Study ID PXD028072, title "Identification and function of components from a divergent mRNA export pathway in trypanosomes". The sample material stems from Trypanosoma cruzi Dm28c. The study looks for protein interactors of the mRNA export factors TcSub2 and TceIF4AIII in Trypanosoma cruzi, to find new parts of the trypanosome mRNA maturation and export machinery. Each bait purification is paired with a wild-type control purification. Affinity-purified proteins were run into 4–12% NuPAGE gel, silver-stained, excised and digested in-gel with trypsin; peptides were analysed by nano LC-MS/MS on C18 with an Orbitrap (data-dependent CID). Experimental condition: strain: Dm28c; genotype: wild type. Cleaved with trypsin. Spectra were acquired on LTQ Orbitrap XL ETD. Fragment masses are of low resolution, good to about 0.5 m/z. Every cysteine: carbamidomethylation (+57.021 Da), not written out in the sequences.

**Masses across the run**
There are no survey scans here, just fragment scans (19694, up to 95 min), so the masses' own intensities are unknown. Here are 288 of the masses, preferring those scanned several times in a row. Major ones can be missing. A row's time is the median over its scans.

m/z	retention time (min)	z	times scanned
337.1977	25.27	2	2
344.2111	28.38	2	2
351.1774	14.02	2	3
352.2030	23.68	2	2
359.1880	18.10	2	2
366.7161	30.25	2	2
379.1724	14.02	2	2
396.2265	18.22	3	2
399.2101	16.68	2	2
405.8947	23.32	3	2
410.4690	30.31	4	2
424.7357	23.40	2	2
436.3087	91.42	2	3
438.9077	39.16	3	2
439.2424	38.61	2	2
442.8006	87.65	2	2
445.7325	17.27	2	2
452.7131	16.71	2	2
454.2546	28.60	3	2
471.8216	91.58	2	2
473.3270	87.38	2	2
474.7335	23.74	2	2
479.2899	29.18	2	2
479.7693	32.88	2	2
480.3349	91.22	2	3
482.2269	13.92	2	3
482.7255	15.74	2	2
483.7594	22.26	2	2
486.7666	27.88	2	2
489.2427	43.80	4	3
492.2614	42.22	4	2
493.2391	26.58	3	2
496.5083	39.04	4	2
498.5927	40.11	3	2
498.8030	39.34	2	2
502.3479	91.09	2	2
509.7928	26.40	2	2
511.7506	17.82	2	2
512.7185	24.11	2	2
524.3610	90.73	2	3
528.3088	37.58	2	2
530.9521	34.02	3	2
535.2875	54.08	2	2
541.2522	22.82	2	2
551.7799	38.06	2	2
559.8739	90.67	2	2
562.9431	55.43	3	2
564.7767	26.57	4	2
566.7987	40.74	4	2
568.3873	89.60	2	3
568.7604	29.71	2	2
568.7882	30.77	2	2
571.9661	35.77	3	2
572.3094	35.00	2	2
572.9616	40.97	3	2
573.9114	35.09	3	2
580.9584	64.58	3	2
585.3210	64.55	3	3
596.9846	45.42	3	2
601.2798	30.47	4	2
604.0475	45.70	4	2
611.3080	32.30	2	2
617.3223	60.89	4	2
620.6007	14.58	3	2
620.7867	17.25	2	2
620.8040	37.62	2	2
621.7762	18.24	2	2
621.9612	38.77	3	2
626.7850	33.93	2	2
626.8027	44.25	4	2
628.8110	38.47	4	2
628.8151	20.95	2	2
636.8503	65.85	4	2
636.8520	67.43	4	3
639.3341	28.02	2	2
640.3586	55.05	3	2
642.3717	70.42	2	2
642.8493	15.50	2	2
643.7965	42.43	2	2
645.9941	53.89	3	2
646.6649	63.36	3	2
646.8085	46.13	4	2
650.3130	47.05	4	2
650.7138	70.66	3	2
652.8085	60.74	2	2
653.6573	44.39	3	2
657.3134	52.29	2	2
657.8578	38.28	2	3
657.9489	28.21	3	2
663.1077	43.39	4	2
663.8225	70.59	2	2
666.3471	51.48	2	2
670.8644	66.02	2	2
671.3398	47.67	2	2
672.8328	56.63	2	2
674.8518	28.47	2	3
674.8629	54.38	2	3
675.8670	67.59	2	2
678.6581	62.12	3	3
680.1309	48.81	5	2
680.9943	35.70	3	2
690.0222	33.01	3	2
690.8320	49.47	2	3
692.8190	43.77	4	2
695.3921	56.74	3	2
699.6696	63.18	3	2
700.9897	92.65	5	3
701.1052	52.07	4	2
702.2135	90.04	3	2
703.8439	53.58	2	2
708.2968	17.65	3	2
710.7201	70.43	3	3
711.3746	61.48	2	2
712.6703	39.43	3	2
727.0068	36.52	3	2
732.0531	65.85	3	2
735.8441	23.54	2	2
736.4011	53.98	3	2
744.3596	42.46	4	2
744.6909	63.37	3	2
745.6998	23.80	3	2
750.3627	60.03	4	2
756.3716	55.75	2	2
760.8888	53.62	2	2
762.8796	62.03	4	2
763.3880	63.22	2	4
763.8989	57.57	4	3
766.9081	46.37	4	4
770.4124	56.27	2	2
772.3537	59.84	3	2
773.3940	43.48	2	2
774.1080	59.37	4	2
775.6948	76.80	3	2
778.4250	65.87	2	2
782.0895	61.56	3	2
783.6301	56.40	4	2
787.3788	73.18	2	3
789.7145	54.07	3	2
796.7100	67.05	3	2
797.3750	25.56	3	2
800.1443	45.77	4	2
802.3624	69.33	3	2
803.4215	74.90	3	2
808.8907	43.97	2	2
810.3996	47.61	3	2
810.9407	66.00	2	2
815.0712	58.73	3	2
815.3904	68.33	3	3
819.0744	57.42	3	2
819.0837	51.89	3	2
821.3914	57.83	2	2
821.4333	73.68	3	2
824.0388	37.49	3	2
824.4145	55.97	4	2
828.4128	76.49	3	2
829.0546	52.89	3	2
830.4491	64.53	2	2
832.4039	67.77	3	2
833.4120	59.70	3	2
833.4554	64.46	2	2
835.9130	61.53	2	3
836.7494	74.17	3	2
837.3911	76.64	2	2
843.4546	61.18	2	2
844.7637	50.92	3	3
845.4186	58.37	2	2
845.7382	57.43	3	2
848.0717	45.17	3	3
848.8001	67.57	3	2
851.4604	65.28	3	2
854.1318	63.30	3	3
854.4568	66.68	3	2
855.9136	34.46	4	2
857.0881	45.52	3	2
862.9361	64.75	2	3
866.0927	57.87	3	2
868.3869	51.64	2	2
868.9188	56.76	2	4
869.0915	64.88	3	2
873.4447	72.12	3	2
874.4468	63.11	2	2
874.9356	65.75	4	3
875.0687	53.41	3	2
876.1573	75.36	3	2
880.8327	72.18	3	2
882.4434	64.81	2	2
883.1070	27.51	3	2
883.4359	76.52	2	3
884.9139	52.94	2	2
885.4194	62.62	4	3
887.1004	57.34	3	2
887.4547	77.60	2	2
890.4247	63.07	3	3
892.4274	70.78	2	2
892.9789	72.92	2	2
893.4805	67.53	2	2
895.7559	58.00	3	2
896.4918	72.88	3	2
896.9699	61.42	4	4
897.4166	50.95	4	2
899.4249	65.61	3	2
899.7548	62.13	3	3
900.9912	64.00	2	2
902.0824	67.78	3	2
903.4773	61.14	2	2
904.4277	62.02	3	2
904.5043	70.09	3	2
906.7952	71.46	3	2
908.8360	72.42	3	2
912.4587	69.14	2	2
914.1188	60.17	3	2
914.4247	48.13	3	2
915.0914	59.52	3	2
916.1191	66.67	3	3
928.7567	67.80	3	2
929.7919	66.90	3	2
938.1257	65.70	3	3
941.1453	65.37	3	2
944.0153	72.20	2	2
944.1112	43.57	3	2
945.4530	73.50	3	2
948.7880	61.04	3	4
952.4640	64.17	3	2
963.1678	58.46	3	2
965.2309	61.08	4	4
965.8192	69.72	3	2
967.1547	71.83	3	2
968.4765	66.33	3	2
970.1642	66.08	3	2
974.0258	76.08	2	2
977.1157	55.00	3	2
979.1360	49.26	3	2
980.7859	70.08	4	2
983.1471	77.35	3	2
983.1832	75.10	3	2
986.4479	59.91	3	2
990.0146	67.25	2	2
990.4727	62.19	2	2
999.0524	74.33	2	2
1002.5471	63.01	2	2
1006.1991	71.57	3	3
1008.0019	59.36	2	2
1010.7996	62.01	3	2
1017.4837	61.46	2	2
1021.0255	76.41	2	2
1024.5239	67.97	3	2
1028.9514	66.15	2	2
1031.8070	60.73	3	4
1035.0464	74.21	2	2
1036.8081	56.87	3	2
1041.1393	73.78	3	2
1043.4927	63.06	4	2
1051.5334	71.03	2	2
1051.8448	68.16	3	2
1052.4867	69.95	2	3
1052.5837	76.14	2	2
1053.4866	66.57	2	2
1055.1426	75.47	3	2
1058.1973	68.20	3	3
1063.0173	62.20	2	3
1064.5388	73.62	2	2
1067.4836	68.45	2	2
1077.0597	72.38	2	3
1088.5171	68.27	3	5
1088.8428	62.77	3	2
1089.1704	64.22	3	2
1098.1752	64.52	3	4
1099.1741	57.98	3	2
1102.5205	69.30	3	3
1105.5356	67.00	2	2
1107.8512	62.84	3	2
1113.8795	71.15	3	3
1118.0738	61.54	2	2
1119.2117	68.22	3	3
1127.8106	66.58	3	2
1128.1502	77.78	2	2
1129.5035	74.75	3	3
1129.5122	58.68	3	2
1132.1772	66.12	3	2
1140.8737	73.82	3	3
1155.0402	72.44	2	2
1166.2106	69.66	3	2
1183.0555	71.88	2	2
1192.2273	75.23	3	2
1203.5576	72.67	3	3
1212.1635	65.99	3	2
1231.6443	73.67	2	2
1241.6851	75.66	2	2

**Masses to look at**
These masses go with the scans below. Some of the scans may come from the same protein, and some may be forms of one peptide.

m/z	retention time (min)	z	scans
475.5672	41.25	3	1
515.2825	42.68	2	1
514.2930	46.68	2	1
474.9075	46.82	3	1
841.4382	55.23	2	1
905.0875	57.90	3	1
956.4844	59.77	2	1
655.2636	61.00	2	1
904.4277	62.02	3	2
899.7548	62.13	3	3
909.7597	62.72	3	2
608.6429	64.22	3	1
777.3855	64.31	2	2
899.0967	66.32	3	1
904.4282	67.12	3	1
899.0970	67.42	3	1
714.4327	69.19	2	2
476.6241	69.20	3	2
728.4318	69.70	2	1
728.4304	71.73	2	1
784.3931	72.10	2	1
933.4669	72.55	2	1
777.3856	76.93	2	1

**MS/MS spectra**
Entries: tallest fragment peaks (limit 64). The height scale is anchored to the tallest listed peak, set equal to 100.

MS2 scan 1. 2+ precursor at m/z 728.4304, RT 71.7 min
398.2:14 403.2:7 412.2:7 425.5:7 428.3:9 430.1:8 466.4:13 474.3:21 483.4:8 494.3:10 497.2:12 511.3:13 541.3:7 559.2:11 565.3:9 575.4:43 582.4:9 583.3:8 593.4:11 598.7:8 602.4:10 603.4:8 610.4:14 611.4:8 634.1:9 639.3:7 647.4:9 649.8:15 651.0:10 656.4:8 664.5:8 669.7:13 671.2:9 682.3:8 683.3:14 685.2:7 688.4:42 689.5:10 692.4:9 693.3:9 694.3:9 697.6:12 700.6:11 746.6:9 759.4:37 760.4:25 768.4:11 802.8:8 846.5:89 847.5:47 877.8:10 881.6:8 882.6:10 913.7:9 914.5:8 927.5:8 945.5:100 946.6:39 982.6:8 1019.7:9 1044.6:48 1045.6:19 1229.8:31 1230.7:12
Sequences that fit:
1. LIGQVVSALTAS[+27.9949]LR (prob. 85%)
Source protein: Tubulin alpha chain (Q27352)
Fragment matches:
403.2 y(3)
412.2 b(4)
474.3 y(4)
483.4 a(5)
494.3 b(5)-17
511.3 b(5)
575.4 y(5)
582.4 a(6)
593.4 b(6)-17
610.4 b(6)
688.4 y(6)
689.5 y(6)+i
697.6 b(7)
759.4 y(7)
768.4 b(8)
846.5 y(8)
847.5 y(8)+i
881.6 b(9)
927.5 y(9)-18
945.5 y(9)
946.6 y(9)+i
982.6 b(10)
1044.6 y(10)
1045.6 y(10)+i
1229.8 y(12)
1230.7 y(12)+i

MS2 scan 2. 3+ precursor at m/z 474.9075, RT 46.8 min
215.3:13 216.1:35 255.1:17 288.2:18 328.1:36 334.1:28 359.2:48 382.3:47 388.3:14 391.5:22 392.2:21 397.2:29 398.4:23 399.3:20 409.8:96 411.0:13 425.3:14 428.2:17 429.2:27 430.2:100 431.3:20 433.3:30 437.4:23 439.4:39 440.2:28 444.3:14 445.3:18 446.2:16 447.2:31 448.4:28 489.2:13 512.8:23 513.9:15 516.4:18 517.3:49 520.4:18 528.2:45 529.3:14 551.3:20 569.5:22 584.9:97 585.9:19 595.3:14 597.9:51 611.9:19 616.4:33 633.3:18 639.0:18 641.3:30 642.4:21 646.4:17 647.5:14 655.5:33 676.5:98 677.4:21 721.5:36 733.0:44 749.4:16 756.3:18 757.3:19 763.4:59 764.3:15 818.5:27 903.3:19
Sequences that fit:
1. [+26.0157]-IDHKFDLMYSK (prob. 80%)
Source protein: Tubulin alpha chain (Q27352), if the peptide is right
Fragment matches:
255.1 b(2)
334.1 b(5)(2+)
392.2 b(3)
397.2 y(3)
516.4 y(8)(2+)
520.4 b(4)
528.2 y(4)
529.3 y(4)+i
584.9 y(9)(2+)
595.3 b(9)(2+)
639.0 b(10)(2+)
641.3 y(5)
756.3 y(6)
903.3 y(7)

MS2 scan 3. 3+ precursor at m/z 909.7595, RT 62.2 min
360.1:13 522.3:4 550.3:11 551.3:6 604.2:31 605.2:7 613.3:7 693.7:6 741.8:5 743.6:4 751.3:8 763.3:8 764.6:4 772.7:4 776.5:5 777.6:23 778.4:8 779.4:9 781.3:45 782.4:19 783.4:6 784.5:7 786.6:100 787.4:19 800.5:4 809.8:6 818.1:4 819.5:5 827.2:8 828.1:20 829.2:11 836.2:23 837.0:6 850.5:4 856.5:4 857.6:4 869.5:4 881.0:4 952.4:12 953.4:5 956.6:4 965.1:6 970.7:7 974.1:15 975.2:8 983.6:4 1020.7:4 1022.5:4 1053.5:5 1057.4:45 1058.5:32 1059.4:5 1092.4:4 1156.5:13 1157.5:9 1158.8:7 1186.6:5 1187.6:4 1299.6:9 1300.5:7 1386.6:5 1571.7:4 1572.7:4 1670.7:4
Sequences that fit:
1. [+42.0106]-AYHEQLSVSEISNAVFEPASMM[+15.9949]TK (prob. 40%)
2. [+42.0106]-AYHEQLSVSEISNAVFEPASM[+15.9949]MTK (prob. 40%)
The site of the modification is ambiguous.
Source protein: Tubulin alpha chain (Q27352), if the peptide is right
Fragment matches for the first candidate:
613.3 y(5)
693.7 b(12)(2+)
741.8 b(13)-18(2+)
763.3 y(7)-18
777.6 b(14)-18(2+)
781.3 y(7)
782.4 y(7)+i
784.5 b(6)
786.6 b(14)(2+)
836.2 y(15)(2+) or b(15)(2+)
952.4 b(8)-18
974.1 b(17)(2+)
1022.5 b(18)(2+)
1057.4 y(9) or b(9)
1156.5 y(10)
1186.6 b(10)
1187.6 b(10)+i
1299.6 b(11)
1300.5 b(11)+i
1386.6 b(12)
1571.7 b(14)
1572.7 b(14)+i

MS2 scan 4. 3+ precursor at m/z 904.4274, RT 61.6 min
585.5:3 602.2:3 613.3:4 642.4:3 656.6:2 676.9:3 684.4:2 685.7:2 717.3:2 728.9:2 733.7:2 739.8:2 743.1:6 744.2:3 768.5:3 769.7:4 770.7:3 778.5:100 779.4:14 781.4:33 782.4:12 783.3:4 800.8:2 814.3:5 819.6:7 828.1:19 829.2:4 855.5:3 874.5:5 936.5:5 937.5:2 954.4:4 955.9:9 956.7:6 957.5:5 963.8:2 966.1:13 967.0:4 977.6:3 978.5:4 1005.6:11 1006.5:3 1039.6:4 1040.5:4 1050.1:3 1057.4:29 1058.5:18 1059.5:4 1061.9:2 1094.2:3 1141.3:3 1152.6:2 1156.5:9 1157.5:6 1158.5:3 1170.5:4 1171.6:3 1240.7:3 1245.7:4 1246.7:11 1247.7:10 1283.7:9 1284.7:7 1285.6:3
Sequences that fit:
1. [+26.0157]-AYHEQLSVSEISNAVFEPASMM[+15.9949]TK (prob. 40%)
2. [+26.0157]-AYHEQLSVSEISNAVFEPASM[+15.9949]MTK (prob. 40%)
The site of the modification is ambiguous.
Source protein: Tubulin alpha chain (Q27352), if the peptide is right
Fragment matches for the first candidate:
613.3 y(5)
684.4 y(6)
768.5 b(6)
778.5 b(14)(2+)
781.4 y(7)
782.4 y(7)+i
828.1 b(15)(2+)
855.5 b(7)
954.4 b(8)
966.1 b(17)(2+)
1005.6 b(18)-18(2+)
1057.4 y(9)
1058.5 y(9)+i
1156.5 y(10)
1170.5 b(10)
1171.6 b(10)+i
1283.7 b(11)
1284.7 b(11)+i

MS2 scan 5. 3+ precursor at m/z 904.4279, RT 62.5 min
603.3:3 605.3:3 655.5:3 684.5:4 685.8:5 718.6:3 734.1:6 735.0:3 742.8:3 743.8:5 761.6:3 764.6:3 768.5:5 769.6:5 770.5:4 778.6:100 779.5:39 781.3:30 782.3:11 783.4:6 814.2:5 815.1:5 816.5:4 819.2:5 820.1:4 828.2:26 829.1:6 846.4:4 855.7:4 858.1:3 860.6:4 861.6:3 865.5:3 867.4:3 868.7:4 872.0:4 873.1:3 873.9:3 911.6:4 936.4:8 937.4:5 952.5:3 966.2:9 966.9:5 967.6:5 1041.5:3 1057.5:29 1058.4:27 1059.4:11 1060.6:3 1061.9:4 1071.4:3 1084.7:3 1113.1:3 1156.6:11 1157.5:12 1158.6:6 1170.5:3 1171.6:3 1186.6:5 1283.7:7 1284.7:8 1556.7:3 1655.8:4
Sequences that fit:
1. [+26.0157]-AYHEQLSVSEISNAVFEPASMM[+15.9949]TK (prob. 45%)
2. [+26.0157]-AYHEQLSVSEISNAVFEPASM[+15.9949]MTK (prob. 40%)
The site of the modification is ambiguous.
Source protein: Tubulin alpha chain (Q27352)
Fragment matches for the first candidate:
655.5 b(5)
684.5 y(6)
685.8 b(12)(2+)
768.5 b(6)
778.6 b(14)(2+)
781.3 y(7)
782.3 y(7)+i
828.2 b(15)(2+)
936.4 b(8)-18
966.2 b(17)(2+)
1041.5 b(9)
1057.5 y(9)
1156.6 y(10)
1157.5 y(21)(2+)
1170.5 b(10)
1283.7 b(11)

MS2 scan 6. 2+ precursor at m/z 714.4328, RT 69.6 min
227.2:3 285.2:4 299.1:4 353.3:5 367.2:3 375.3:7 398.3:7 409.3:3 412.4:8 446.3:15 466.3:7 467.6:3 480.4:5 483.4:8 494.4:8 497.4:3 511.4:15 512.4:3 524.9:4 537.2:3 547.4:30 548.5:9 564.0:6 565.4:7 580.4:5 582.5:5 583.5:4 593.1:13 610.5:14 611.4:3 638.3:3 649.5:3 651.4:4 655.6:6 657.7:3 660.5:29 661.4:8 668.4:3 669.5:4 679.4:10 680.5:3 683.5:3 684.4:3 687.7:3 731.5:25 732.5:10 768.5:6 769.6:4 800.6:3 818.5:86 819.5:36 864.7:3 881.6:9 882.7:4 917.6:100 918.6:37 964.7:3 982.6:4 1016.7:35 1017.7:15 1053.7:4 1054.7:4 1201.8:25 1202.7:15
Compared with scan 1, the neutral mass is about 28.00 Da lighter. Shared peaks include scan 1's b(4), b(5), b(6), b(8), b(9) and b(10). Moved by the same mass: that scan's y(3) to 375.3, y(4) to 446.3, y(5) to 547.4, y(6) to 660.5, y(7) to 731.5.
Sequences that fit:
1. LIGQVVSALTASLR (prob. 99%)
Source protein: Tubulin alpha chain (Q27352)
Fragment matches:
227.2 b(2)
375.3 y(3)
412.4 b(4)
446.3 y(4)
483.4 a(5)
494.4 b(5)-17
511.4 b(5)
512.4 b(5)+i
547.4 y(5)
548.5 y(5)+i
582.5 a(6)
610.5 b(6)
611.4 b(6)+i
660.5 y(6)
661.4 y(6)+i
669.5 a(7)
679.4 b(7)-18
731.5 y(7)
732.5 y(7)+i
768.5 b(8)
769.6 b(8)+i
800.6 y(8)-18
818.5 y(8)
819.5 y(8)+i
881.6 b(9)
882.7 b(9)+i
917.6 y(9)
918.6 y(9)+i
964.7 b(10)-18
982.6 b(10)
1016.7 y(10)
1017.7 y(10)+i
1053.7 b(11)
1201.8 y(12)
1202.7 y(12)+i

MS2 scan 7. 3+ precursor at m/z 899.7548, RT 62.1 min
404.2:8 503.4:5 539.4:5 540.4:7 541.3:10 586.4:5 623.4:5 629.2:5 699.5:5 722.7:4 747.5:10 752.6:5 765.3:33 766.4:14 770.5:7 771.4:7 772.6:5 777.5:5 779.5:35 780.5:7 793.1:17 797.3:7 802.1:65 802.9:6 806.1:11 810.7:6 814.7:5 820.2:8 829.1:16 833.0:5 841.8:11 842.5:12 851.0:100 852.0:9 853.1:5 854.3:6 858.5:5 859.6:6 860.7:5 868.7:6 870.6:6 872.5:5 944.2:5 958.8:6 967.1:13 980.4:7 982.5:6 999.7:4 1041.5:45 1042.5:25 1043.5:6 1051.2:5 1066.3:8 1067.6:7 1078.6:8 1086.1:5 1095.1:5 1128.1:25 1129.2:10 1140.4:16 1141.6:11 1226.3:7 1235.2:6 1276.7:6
Sequences that fit:
1. AYHEQLS[+27.9949]VSEISNAVFEPASMMTK (prob. 15%)
2. [+27.9949]-AYHEQLSVSEISNAVFEPASMMTK (prob. 15%)
3. AYHEQLSVS[+27.9949]EISNAVFEPASMMTK (prob. 5%)
The site of the modification is ambiguous.
Source protein: Tubulin alpha chain (Q27352), if the peptide is right
Fragment matches for the first candidate:
629.2 b(5)
765.3 y(7)
766.4 y(7)+i
779.5 b(14)(2+)
829.1 b(15)(2+)
967.1 b(17)(2+)
1041.5 y(9)
1042.5 y(9)+i
1051.2 b(19)(2+)
1140.4 y(10)
1141.6 y(10)+i

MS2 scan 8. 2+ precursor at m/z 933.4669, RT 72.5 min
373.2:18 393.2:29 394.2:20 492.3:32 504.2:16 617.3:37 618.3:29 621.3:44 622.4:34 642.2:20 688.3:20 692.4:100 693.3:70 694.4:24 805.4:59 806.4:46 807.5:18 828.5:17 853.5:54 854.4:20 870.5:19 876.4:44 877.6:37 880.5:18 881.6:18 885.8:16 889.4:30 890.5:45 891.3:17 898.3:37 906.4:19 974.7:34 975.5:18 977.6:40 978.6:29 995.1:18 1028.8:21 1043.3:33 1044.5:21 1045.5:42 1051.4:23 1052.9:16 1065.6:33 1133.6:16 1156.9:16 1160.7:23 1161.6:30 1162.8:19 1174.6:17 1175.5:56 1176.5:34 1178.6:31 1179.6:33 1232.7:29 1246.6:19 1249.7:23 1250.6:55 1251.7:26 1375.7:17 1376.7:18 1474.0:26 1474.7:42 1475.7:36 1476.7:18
Sequences that fit:
1. [+42.0106]-AVCMIANSTAIAEVFAR (prob. 85%)
Source protein: Tubulin alpha chain (Q27352)
Fragment matches:
373.2 b(3)
393.2 y(3)
492.3 y(4)
504.2 b(4)
617.3 b(5)
621.3 y(5)
688.3 b(6)
692.4 y(6)
805.4 y(7)
876.4 y(8)
889.4 b(8)
977.6 y(9)
978.6 y(9)+i
1160.7 y(11)-18
1161.6 y(11)-17
1162.8 y(11)-17+i
1174.6 b(11)
1178.6 y(11)
1232.7 y(12)-17
1249.7 y(12)

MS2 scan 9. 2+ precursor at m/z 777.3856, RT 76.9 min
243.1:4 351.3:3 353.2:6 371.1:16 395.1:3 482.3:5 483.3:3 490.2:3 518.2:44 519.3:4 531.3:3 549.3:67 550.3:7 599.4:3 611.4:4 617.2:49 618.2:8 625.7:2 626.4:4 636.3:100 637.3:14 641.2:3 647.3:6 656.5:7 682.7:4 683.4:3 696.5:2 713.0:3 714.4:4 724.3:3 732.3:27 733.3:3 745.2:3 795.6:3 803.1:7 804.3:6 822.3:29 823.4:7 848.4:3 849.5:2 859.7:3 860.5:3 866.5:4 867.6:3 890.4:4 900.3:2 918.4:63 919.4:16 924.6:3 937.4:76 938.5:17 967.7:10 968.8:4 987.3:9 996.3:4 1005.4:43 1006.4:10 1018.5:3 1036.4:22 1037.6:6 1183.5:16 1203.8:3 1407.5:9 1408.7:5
Sequences that fit:
1. [+27.9949]-TIQFVDWSPTGFK (prob. 90%)
Source protein: Tubulin alpha chain (Q27352)
Fragment matches:
243.1 b(2)
351.3 y(3)
353.2 b(3)-18
371.1 b(3)
490.2 a(4)
518.2 b(4)
519.3 b(4)+i
549.3 y(5)
550.3 y(5)+i
599.4 b(5)-18
617.2 b(5)
636.3 y(6)
637.3 y(6)+i
713.0 y(12)(2+)
714.4 b(6)-18
732.3 b(6)
733.3 b(6)+i
822.3 y(7)
823.4 y(7)+i
890.4 a(7)
900.3 b(7)-18
918.4 b(7)
937.4 y(8)
938.5 y(8)+i
987.3 b(8)-18
1005.4 b(8)
1006.4 b(8)+i
1018.5 y(9)-18
1036.4 y(9)
1037.6 y(9)+i
1183.5 y(10)
1407.5 b(12)
1408.7 b(12)+i

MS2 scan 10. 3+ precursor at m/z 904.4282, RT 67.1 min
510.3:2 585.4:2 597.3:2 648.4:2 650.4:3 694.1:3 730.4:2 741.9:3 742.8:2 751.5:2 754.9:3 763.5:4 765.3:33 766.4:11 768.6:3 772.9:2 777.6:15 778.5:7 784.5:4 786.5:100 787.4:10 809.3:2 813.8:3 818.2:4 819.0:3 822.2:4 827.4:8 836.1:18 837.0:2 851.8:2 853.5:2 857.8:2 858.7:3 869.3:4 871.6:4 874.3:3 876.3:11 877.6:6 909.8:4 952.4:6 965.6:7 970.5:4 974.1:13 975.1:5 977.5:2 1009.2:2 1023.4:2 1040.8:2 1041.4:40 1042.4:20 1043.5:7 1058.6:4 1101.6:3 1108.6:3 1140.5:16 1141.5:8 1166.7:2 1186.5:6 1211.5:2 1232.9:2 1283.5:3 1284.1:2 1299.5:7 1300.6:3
Sequences that fit:
1. [+42.0106]-AYHEQLSVSEISNAVFEPASMMTK (prob. 70%)
Source protein: Tubulin alpha chain (Q27352), if the peptide is right
Fragment matches:
510.3 y(4)
597.3 y(5)
763.5 y(14)(2+)
765.3 y(7)
766.4 y(7)+i
777.6 b(14)-18(2+)
784.5 b(6)
786.5 b(14)(2+)
836.1 b(15)(2+)
876.3 y(8)-18
952.4 b(8)-18
970.5 b(8)
974.1 b(17)(2+)
1023.4 y(9)-18
1041.4 y(9)
1042.4 y(9)+i
1101.6 b(20)(2+)
1140.5 y(10)
1141.5 y(10)+i
1186.5 b(10)
1211.5 y(11)

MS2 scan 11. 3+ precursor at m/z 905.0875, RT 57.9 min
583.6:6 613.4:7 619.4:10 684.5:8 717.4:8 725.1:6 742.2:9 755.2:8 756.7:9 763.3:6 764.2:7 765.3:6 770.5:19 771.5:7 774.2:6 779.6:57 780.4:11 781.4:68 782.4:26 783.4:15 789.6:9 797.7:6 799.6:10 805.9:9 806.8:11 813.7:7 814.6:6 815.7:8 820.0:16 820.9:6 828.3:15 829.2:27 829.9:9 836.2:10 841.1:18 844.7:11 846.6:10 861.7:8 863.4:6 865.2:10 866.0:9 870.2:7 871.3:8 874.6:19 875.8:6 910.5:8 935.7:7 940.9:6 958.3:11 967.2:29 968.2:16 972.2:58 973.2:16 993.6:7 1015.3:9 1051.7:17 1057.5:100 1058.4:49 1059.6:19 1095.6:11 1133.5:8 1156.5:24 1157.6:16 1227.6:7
Sequences that fit:
1. [+27.9949]-AYHEQLSVSEISNAVFEPASM[+15.9949]MTK (prob. 15%)
2. [+27.9949]-AYHEQLSVSEISNAVFEPASMM[+15.9949]TK (prob. 15%)
The site of the modification is ambiguous.
Source protein: Tubulin alpha chain (Q27352), if the peptide is right
Fragment matches for the first candidate:
613.4 y(5)
684.5 y(6)
763.3 y(7)-18
770.5 b(6) or b(14)-18(2+)
779.6 b(14)(2+)
781.4 y(7)
782.4 y(7)+i
829.2 b(15)(2+)
836.2 y(15)(2+)
910.5 y(8)
967.2 b(17)(2+)
972.2 y(18)(2+)
1057.5 y(9)
1058.4 y(9)+i
1156.5 y(10)
1227.6 y(11)

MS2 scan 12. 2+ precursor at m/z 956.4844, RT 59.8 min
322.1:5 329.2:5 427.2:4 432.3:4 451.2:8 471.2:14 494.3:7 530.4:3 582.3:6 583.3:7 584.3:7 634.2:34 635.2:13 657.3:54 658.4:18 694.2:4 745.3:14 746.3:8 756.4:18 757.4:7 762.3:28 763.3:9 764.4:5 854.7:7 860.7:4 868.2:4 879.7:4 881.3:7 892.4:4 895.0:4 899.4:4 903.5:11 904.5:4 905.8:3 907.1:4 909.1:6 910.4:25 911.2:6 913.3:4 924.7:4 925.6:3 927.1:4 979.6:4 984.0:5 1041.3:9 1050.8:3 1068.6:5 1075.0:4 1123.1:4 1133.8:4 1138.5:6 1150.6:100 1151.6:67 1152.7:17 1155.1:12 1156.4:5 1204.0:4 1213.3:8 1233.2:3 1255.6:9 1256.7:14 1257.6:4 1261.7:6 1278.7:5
Sequences that fit:
1. [+26.0157]-CGINYQPPTVVPGGDLAK (prob. 40%)
Source protein: Tubulin alpha chain (Q27352), if the peptide is right
Fragment matches:
329.2 a(3)
471.2 b(4)
634.2 b(5)
635.2 b(5)+i
657.3 y(7)
658.4 y(7)+i
745.3 b(6)-17
746.3 b(6)-17+i
756.4 y(8)
757.4 y(8)+i
762.3 b(6)
763.3 b(6)+i
1138.5 b(10)-18
1150.6 y(12)
1151.6 y(12)+i
1255.6 b(11)
1261.7 y(13)-17
1278.7 y(13)

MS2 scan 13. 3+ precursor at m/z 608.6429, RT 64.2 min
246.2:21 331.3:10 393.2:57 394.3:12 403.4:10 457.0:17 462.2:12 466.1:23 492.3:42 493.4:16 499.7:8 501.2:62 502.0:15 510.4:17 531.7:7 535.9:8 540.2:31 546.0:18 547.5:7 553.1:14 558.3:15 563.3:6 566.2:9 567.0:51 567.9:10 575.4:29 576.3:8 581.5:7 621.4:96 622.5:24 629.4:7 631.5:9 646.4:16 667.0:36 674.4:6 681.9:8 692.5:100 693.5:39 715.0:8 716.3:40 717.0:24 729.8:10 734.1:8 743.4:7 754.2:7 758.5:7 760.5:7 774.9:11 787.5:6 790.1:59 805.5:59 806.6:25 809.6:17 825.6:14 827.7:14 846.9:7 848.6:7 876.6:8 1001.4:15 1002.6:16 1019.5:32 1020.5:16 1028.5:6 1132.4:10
Against scan 8, this peptide measures about 42.01 Da lighter. Recurring here: scan 8's y(3), y(4), y(5), y(6), y(7) and y(8). Shifted by that mass: scan 8's b(3) to 331.3, b(4) to 462.2, b(5) to 575.4, b(6) to 646.4.
Sequences that fit:
1. AVCMIANSTAIAEVFAR (prob. 99%)
Source protein: Tubulin alpha chain (Q27352)
Fragment matches:
246.2 y(2)
331.3 b(3)
393.2 y(3)
394.3 y(3)+i
403.4 y(7)(2+)
462.2 b(4)
492.3 y(4)
493.4 y(4)+i
501.2 b(10)-18(2+)
510.4 b(10)(2+)
567.0 b(11)(2+)
575.4 b(5)
576.3 b(5)+i
621.4 y(5)
622.5 y(5)+i
646.4 b(6)
667.0 b(13)(2+)
674.4 y(6)-18
681.9 y(13)(2+)
692.5 y(6)
693.5 y(6)+i
716.3 b(14)(2+)
743.4 b(7)-17
760.5 b(7)
787.5 y(7)-18
790.1 b(15)(2+)
805.5 y(7)
806.6 y(7)+i
825.6 b(16)(2+)
827.7 y(15)(2+)
876.6 y(8)
1019.5 b(10)
1020.5 b(10)+i

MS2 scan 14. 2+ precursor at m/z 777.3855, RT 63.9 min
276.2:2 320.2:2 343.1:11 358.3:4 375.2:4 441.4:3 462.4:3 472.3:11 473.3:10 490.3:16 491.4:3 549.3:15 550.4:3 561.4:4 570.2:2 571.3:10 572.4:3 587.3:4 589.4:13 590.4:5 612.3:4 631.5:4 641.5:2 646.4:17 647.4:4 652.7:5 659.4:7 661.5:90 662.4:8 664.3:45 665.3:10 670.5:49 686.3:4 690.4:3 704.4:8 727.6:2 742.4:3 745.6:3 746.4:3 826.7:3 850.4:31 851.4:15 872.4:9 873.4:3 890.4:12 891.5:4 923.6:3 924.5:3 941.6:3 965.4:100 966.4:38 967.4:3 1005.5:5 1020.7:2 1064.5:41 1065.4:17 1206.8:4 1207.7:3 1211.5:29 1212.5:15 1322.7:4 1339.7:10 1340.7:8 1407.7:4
Same precursor as scan 9, but 13 min earlier. A modification may sit on another residue here, which would move the fragments between the two sites. Shared peaks include scan 9's b(8), b(12) and y(5).
Sequences that fit:
1. TIQFVDWS[+27.9949]PTGFK (prob. 90%)
Source protein: Tubulin alpha chain (Q27352)
Fragment matches:
276.2 y(2)-18
343.1 b(3)
472.3 b(4)-18
490.3 b(4)
491.4 b(4)+i
549.3 y(5)
550.4 y(5)+i
561.4 a(5)
571.3 b(5)-18
589.4 b(5)
590.4 b(5)+i
646.4 y(6)-18
661.5 y(11)-18(2+)
664.3 y(6)
665.3 y(6)+i
670.5 y(11)(2+)
704.4 b(6)
850.4 y(7)
851.4 y(7)+i
872.4 b(7)-18
890.4 b(7)
891.5 b(7)+i
965.4 y(8)
966.4 y(8)+i
1005.5 b(8)
1064.5 y(9)
1065.4 y(9)+i
1211.5 y(10)
1212.5 y(10)+i
1322.7 y(11)-17
1339.7 y(11)
1340.7 y(11)+i
1407.7 b(12)

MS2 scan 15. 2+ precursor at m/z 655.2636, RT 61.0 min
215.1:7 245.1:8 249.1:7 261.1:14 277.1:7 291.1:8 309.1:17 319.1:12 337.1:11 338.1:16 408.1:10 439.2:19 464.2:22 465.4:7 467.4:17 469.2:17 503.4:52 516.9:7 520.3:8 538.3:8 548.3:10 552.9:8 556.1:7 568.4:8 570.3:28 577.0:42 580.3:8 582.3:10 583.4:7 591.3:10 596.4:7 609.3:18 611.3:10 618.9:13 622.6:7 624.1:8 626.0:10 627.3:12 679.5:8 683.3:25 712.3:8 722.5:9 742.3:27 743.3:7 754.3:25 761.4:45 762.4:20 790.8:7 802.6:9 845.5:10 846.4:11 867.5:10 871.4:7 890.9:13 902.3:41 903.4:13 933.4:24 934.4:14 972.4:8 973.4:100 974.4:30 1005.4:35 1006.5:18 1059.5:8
Sequences that fit:
1. [+42.0106]-YMACCLMYR (prob. 85%)
Source protein: Tubulin alpha chain (Q27352)
Fragment matches:
309.1 a(2)
319.1 b(2)-18
337.1 b(2)
338.1 y(2)
408.1 b(3)
469.2 y(3)
552.9 y(8)(2+)
582.3 y(4)
742.3 y(5)
743.3 y(5)+i
902.3 y(6)
903.4 y(6)+i
972.4 b(7)
973.4 y(7)
974.4 y(7)+i

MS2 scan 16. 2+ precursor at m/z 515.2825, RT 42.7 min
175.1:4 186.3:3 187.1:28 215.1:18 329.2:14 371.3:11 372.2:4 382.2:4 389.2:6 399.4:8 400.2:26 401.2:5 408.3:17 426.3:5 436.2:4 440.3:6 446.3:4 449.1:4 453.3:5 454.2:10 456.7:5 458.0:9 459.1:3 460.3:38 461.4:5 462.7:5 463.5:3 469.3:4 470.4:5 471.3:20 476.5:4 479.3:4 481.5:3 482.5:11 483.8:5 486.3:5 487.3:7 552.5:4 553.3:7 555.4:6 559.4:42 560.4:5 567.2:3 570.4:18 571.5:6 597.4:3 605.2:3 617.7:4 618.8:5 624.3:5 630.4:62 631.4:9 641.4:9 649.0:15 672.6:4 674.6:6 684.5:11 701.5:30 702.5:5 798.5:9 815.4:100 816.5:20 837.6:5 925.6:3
Sequences that fit:
1. DVNAAVAT[+27.9949]IK (prob. 90%)
Source protein: Tubulin alpha chain (Q27352)
Fragment matches:
187.1 a(2)
215.1 b(2)
329.2 b(3)
371.3 y(3)-18
382.2 b(4)-18
389.2 y(3)
400.2 b(4)
401.2 b(4)+i
408.3 y(8)(2+)
453.3 b(5)-18
454.2 b(5)-17
458.0 y(9)(2+)
460.3 y(4)
461.4 y(4)+i
471.3 b(5)
553.3 b(6)-17
559.4 y(5)
560.4 y(5)+i
570.4 b(6)
571.5 b(6)+i
624.3 b(7)-17
630.4 y(6)
631.4 y(6)+i
641.4 b(7)
684.5 y(7)-17
701.5 y(7)
702.5 y(7)+i
798.5 y(8)-17
815.4 y(8)
816.5 y(8)+i

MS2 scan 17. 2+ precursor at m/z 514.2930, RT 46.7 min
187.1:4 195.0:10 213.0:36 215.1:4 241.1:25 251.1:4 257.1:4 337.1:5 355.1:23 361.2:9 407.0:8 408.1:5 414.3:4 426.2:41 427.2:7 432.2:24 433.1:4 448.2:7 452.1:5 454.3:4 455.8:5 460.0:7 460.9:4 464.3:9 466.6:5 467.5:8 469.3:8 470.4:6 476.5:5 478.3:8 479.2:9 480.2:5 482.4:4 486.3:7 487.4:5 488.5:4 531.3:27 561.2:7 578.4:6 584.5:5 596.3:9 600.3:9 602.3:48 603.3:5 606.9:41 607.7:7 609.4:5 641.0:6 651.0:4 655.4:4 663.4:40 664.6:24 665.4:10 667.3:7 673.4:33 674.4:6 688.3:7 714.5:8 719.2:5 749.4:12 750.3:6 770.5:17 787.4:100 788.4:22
Sequences that fit:
1. [+26.0157]-DVNAAVATIK (prob. 70%)
Source protein: Tubulin alpha chain (Q27352), if the peptide is right
Fragment matches:
213.0 a(2)
241.1 b(2)
337.1 b(3)-18
355.1 b(3)
361.2 y(3)
414.3 y(4)-18
426.2 b(4)
427.2 b(4)+i
432.2 y(4)
433.1 y(4)+i
479.2 b(5)-18
531.3 y(5)
596.3 b(6)
602.3 y(6)
603.3 y(6)+i
655.4 y(7)-18
667.3 b(7)
673.4 y(7)
674.4 y(7)+i
770.5 y(8)-17
787.4 y(8)
788.4 y(8)+i

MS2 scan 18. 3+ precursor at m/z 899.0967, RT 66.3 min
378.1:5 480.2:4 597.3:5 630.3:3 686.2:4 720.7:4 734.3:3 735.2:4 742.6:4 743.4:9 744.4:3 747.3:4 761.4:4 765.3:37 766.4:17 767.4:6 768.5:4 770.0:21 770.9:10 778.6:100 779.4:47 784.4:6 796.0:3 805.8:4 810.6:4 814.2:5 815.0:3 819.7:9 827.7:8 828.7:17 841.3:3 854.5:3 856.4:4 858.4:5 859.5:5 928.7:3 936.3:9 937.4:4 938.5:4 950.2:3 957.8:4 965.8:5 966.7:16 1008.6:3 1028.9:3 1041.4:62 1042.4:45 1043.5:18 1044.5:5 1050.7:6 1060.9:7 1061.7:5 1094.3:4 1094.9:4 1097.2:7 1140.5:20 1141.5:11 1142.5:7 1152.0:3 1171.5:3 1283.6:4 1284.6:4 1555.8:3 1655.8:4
Sequences that fit:
1. [+26.0157]-AYHEQLSVSEISNAVFEPASMMTK (prob. 30%)
Source protein: Tubulin alpha chain (Q27352), if the peptide is right
Fragment matches:
597.3 y(5)
747.3 y(7)-18
765.3 y(7)
766.4 y(7)+i
778.6 b(14)(2+)
819.7 b(15)-17(2+) or y(15)-17(2+)
827.7 y(15)(2+) or b(15)(2+)
936.3 b(8)-18
965.8 b(17)(2+)
1041.4 y(9) or b(9)
1140.5 y(10)
1141.5 y(10)+i
1283.6 b(11)

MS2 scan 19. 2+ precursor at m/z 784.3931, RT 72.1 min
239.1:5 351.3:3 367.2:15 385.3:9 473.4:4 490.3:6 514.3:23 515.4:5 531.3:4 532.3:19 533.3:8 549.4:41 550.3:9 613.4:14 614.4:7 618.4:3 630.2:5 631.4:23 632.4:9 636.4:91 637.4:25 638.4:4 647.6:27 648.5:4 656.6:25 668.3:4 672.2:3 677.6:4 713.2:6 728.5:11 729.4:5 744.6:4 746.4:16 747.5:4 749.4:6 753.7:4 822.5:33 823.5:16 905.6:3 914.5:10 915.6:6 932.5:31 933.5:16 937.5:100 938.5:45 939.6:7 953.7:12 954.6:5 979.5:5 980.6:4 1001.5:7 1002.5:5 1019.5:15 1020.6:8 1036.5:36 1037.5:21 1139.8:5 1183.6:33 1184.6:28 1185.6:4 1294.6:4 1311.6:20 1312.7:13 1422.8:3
Sequences that fit:
1. [+42.0106]-TIQFVDWSPTGFK (prob. 40%)
Source protein: Tubulin alpha chain (Q27352), if the peptide is right
Fragment matches:
239.1 b(2)-18
351.3 y(3)
367.2 b(3)-18
385.3 b(3)
514.3 b(4)-18
531.3 y(5)-18
532.3 b(4)
533.3 b(4)+i
549.4 y(5)
550.3 y(5)+i
613.4 b(5)-18
618.4 y(6)-18
631.4 b(5)
632.4 b(5)+i
636.4 y(6)
637.4 y(6)+i
647.6 y(11)-18(2+)
656.6 y(11)(2+)
728.5 b(6)-18
746.4 b(6)
747.5 b(6)+i
822.5 y(7)
823.5 y(7)+i
914.5 b(7)-18
932.5 b(7)
933.5 b(7)+i
937.5 y(8)
938.5 y(8)+i
1001.5 b(8)-18
1019.5 b(8)
1020.6 b(8)+i
1036.5 y(9)
1037.5 y(9)+i
1183.6 y(10)
1184.6 y(10)+i
1294.6 y(11)-17
1311.6 y(11)
1312.7 y(11)+i

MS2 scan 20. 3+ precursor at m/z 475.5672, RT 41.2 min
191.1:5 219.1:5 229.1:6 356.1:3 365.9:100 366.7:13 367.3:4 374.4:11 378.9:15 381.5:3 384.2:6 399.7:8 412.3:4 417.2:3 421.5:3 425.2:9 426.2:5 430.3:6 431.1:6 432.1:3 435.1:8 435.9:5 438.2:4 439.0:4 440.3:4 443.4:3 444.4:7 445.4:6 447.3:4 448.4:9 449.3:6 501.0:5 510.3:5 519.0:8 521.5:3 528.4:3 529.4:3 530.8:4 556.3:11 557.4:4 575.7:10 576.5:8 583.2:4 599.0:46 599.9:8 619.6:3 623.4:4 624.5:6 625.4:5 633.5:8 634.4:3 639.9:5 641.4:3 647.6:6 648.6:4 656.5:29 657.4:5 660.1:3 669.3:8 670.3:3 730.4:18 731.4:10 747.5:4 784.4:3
Sequences that fit:
1. IDHKFDLMYS[+27.9949]K (prob. 85%)
Source protein: Tubulin alpha chain (Q27352)
Fragment matches:
229.1 b(2)
365.9 b(3)
366.7 b(3)+i
378.9 b(6)(2+)
399.7 y(9)(3+)
425.2 y(3)
556.3 y(4)
557.4 y(4)+i
599.0 y(9)(2+)
641.4 b(5)
656.5 y(10)(2+)
669.3 y(5)
670.3 y(5)+i
784.4 y(6)

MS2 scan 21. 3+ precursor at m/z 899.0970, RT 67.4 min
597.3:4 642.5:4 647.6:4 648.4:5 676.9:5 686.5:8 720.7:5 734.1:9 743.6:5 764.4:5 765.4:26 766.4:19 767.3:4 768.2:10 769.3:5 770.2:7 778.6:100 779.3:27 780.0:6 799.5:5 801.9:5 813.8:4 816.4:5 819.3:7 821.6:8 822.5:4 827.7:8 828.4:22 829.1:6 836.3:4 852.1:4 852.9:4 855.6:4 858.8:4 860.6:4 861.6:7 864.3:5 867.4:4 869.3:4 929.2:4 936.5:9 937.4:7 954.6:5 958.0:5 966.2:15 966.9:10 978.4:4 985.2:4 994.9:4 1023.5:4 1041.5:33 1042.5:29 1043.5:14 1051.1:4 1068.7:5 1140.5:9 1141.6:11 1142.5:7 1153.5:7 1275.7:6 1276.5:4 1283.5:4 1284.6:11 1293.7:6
Sequences that fit:
1. [+26.0157]-AYHEQLSVSEISNAVFEPASMMTK (prob. 35%)
Source protein: Tubulin alpha chain (Q27352), if the peptide is right
Fragment matches:
597.3 y(5)
734.1 b(13)-18(2+)
765.4 y(7)
778.6 b(14)(2+)
828.4 y(15)(2+) or b(15)(2+)
936.5 b(8)-18
966.2 b(17)(2+)
1041.5 y(9) or b(9)
1140.5 y(10)
1153.5 b(10)-17
1283.5 b(11)

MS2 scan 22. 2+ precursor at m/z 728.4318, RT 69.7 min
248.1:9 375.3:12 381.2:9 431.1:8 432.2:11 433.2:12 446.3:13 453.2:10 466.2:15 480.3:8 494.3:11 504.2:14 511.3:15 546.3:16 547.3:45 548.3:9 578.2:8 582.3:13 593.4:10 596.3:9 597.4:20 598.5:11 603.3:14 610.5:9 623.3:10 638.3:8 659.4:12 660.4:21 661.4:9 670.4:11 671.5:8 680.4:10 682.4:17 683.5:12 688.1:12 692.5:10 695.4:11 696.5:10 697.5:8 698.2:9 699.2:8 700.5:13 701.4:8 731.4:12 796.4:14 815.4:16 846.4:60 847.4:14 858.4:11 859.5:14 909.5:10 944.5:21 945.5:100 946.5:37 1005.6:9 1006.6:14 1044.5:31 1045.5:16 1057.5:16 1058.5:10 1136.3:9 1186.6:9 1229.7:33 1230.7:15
The same precursor as scan 1, but 2 min earlier. A modification may sit on another residue here, which would move the fragments between the two sites. Shared peaks include scan 1's b(5), b(6), y(8), y(9), y(10) and y(12).
Sequences that fit:
1. LIGQVVS[+27.9949]ALTASLR (prob. 90%)
Source protein: Tubulin alpha chain (Q27352)
Fragment matches:
375.3 y(3)
446.3 y(4)
494.3 b(5)-17
511.3 b(5)
547.3 y(5)
548.3 y(5)+i
582.3 a(6)
593.4 b(6)-17
610.5 b(6)
660.4 y(6)
661.4 y(6)+i
731.4 y(7)
796.4 b(8)
846.4 y(8)
847.4 y(8)+i
909.5 b(9)
945.5 y(9)
946.5 y(9)+i
1044.5 y(10)
1045.5 y(10)+i
1229.7 y(12)
1230.7 y(12)+i

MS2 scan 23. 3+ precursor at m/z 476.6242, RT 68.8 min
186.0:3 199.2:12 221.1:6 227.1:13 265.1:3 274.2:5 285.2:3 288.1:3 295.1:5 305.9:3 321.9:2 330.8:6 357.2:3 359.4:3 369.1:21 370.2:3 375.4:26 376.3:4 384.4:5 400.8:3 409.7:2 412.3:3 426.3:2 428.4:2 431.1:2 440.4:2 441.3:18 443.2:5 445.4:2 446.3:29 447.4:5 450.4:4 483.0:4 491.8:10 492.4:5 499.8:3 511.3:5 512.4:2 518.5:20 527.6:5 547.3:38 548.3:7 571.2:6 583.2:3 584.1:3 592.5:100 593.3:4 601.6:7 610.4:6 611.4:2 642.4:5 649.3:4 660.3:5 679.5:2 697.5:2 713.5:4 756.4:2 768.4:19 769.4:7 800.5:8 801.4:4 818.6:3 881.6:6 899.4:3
Same neutral mass as scan 6, at another charge. The peaks in common include that scan's b(5), b(6), b(8), b(9), y(3), y(4), y(5) and y(6).
Sequences that fit:
1. LIGQVVSALTASLR (prob. 99%)
Source protein: Tubulin alpha chain (Q27352)
Fragment matches:
199.2 a(2)
227.1 b(2)
288.1 y(2)
375.4 y(3)
376.3 y(3)+i
412.3 b(4)
441.3 b(9)(2+)
446.3 y(4)
447.4 y(4)+i
491.8 b(10)(2+)
511.3 b(5)
512.4 b(5)+i
518.5 b(11)-18(2+)
547.3 y(5)
548.3 y(5)+i
592.5 y(12)-18(2+) or b(6)-18
610.4 b(6)
611.4 b(6)+i
660.3 y(6)
697.5 b(7)
768.4 b(8)
769.4 b(8)+i
881.6 b(9)

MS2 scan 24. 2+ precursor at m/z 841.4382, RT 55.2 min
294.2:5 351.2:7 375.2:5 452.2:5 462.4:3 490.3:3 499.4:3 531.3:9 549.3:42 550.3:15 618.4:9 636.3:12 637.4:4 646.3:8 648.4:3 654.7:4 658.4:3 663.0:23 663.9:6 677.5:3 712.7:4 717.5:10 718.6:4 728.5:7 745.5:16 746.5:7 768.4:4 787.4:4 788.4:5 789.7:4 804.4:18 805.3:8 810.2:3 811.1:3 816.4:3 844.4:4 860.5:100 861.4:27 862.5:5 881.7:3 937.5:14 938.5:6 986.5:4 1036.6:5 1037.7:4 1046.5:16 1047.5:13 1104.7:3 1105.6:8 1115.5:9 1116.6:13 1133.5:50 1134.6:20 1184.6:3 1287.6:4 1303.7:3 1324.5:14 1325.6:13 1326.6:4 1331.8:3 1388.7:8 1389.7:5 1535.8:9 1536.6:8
Compared with scan 9, this peptide measures about 128.11 Da heavier. Recurring here: scan 9's y(3), y(5), y(6), y(8) and y(9). Shifted by that mass: that scan's b(3) to 499.4 (b(4) here), b(4) to 646.3 (b(5) here), b(5) to 745.5 (b(6) here), b(6) to 860.5 (b(7) here), b(7) to 1046.5 (b(8) here).
Sequences that fit:
1. RTIQFVDWSPTGFK (prob. 99%)
Source protein: Tubulin alpha chain (Q27352)
Fragment matches:
294.2 y(2)
351.2 y(3)
452.2 y(4)
499.4 b(4)
531.3 y(5)-18
549.3 y(5)
550.3 y(5)+i
618.4 a(5)
636.3 y(6)
637.4 y(6)+i
646.3 b(5)
717.5 a(6)
728.5 b(6)-17
745.5 b(6)
746.5 b(6)+i
804.4 y(7)-18
860.5 b(7)
861.4 b(7)+i
937.5 y(8)
938.5 y(8)+i
1036.6 y(9)
1037.7 y(9)+i
1046.5 b(8)
1047.5 b(8)+i
1105.6 a(9)
1115.5 b(9)-18
1116.6 b(9)-17
1133.5 b(9)
1134.6 b(9)+i
1303.7 a(11)
1331.8 b(11)
1388.7 b(12)
1389.7 b(12)+i
1535.8 b(13)
1536.6 b(13)+i

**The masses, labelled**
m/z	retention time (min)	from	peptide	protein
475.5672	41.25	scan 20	IDHKFDLMYS[+27.9949]K	Tubulin alpha chain (Q27352)
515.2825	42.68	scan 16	DVNAAVAT[+27.9949]IK	Tubulin alpha chain (Q27352)
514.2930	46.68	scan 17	[+26.0157]-DVNAAVATIK (uncertain)	Tubulin alpha chain (Q27352), if the peptide is right
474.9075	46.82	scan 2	[+26.0157]-IDHKFDLMYSK (uncertain)	Tubulin alpha chain (Q27352), if the peptide is right
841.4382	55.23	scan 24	RTIQFVDWSPTGFK	Tubulin alpha chain (Q27352)
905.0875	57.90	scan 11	[+27.9949]-AYHEQLSVSEISNAVFEPASM[+15.9949]MTK (only a guess)	Tubulin alpha chain (Q27352), if the peptide is right
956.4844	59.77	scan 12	[+26.0157]-CGINYQPPTVVPGGDLAK (only a guess)	Tubulin alpha chain (Q27352), if the peptide is right
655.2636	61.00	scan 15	[+42.0106]-YMACCLMYR	Tubulin alpha chain (Q27352)
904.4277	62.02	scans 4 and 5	[+26.0157]-AYHEQLSVSEISNAVFEPASMM[+15.9949]TK (site uncertain)	Tubulin alpha chain (Q27352)
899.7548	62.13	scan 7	AYHEQLS[+27.9949]VSEISNAVFEPASMMTK (only a guess)	Tubulin alpha chain (Q27352), if the peptide is right
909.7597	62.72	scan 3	[+42.0106]-AYHEQLSVSEISNAVFEPASMM[+15.9949]TK (only a guess)	Tubulin alpha chain (Q27352), if the peptide is right
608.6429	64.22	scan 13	AVCMIANSTAIAEVFAR	Tubulin alpha chain (Q27352)
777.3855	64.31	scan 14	TIQFVDWS[+27.9949]PTGFK	Tubulin alpha chain (Q27352)
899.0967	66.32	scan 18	[+26.0157]-AYHEQLSVSEISNAVFEPASMMTK (only a guess)	Tubulin alpha chain (Q27352), if the peptide is right
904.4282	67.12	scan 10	[+42.0106]-AYHEQLSVSEISNAVFEPASMMTK (uncertain)	Tubulin alpha chain (Q27352), if the peptide is right
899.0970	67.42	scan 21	[+26.0157]-AYHEQLSVSEISNAVFEPASMMTK (only a guess)	Tubulin alpha chain (Q27352), if the peptide is right
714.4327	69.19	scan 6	LIGQVVSALTASLR	Tubulin alpha chain (Q27352)
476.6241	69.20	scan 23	LIGQVVSALTASLR	Tubulin alpha chain (Q27352)
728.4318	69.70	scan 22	LIGQVVS[+27.9949]ALTASLR	Tubulin alpha chain (Q27352)
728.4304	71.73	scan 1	LIGQVVSALTAS[+27.9949]LR	Tubulin alpha chain (Q27352)
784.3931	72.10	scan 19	[+42.0106]-TIQFVDWSPTGFK (only a guess)	Tubulin alpha chain (Q27352), if the peptide is right
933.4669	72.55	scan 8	[+42.0106]-AVCMIANSTAIAEVFAR	Tubulin alpha chain (Q27352)
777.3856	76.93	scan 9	[+27.9949]-TIQFVDWSPTGFK	Tubulin alpha chain (Q27352)

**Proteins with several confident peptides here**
- Scans 1, 5, 6, 8, 9, 13, 14, 15, 16, 20, 22, 23 and 24: 8 peptides of Tubulin alpha chain (Q27352). These scans cover residues 230-243, 281-304, 312-320, 327-336, 339-352 and 374-401 of its 451 residues. Scans 2, 3, 4, 7, 10, 11, 12, 17, 18, 19 and 21 may belong here too.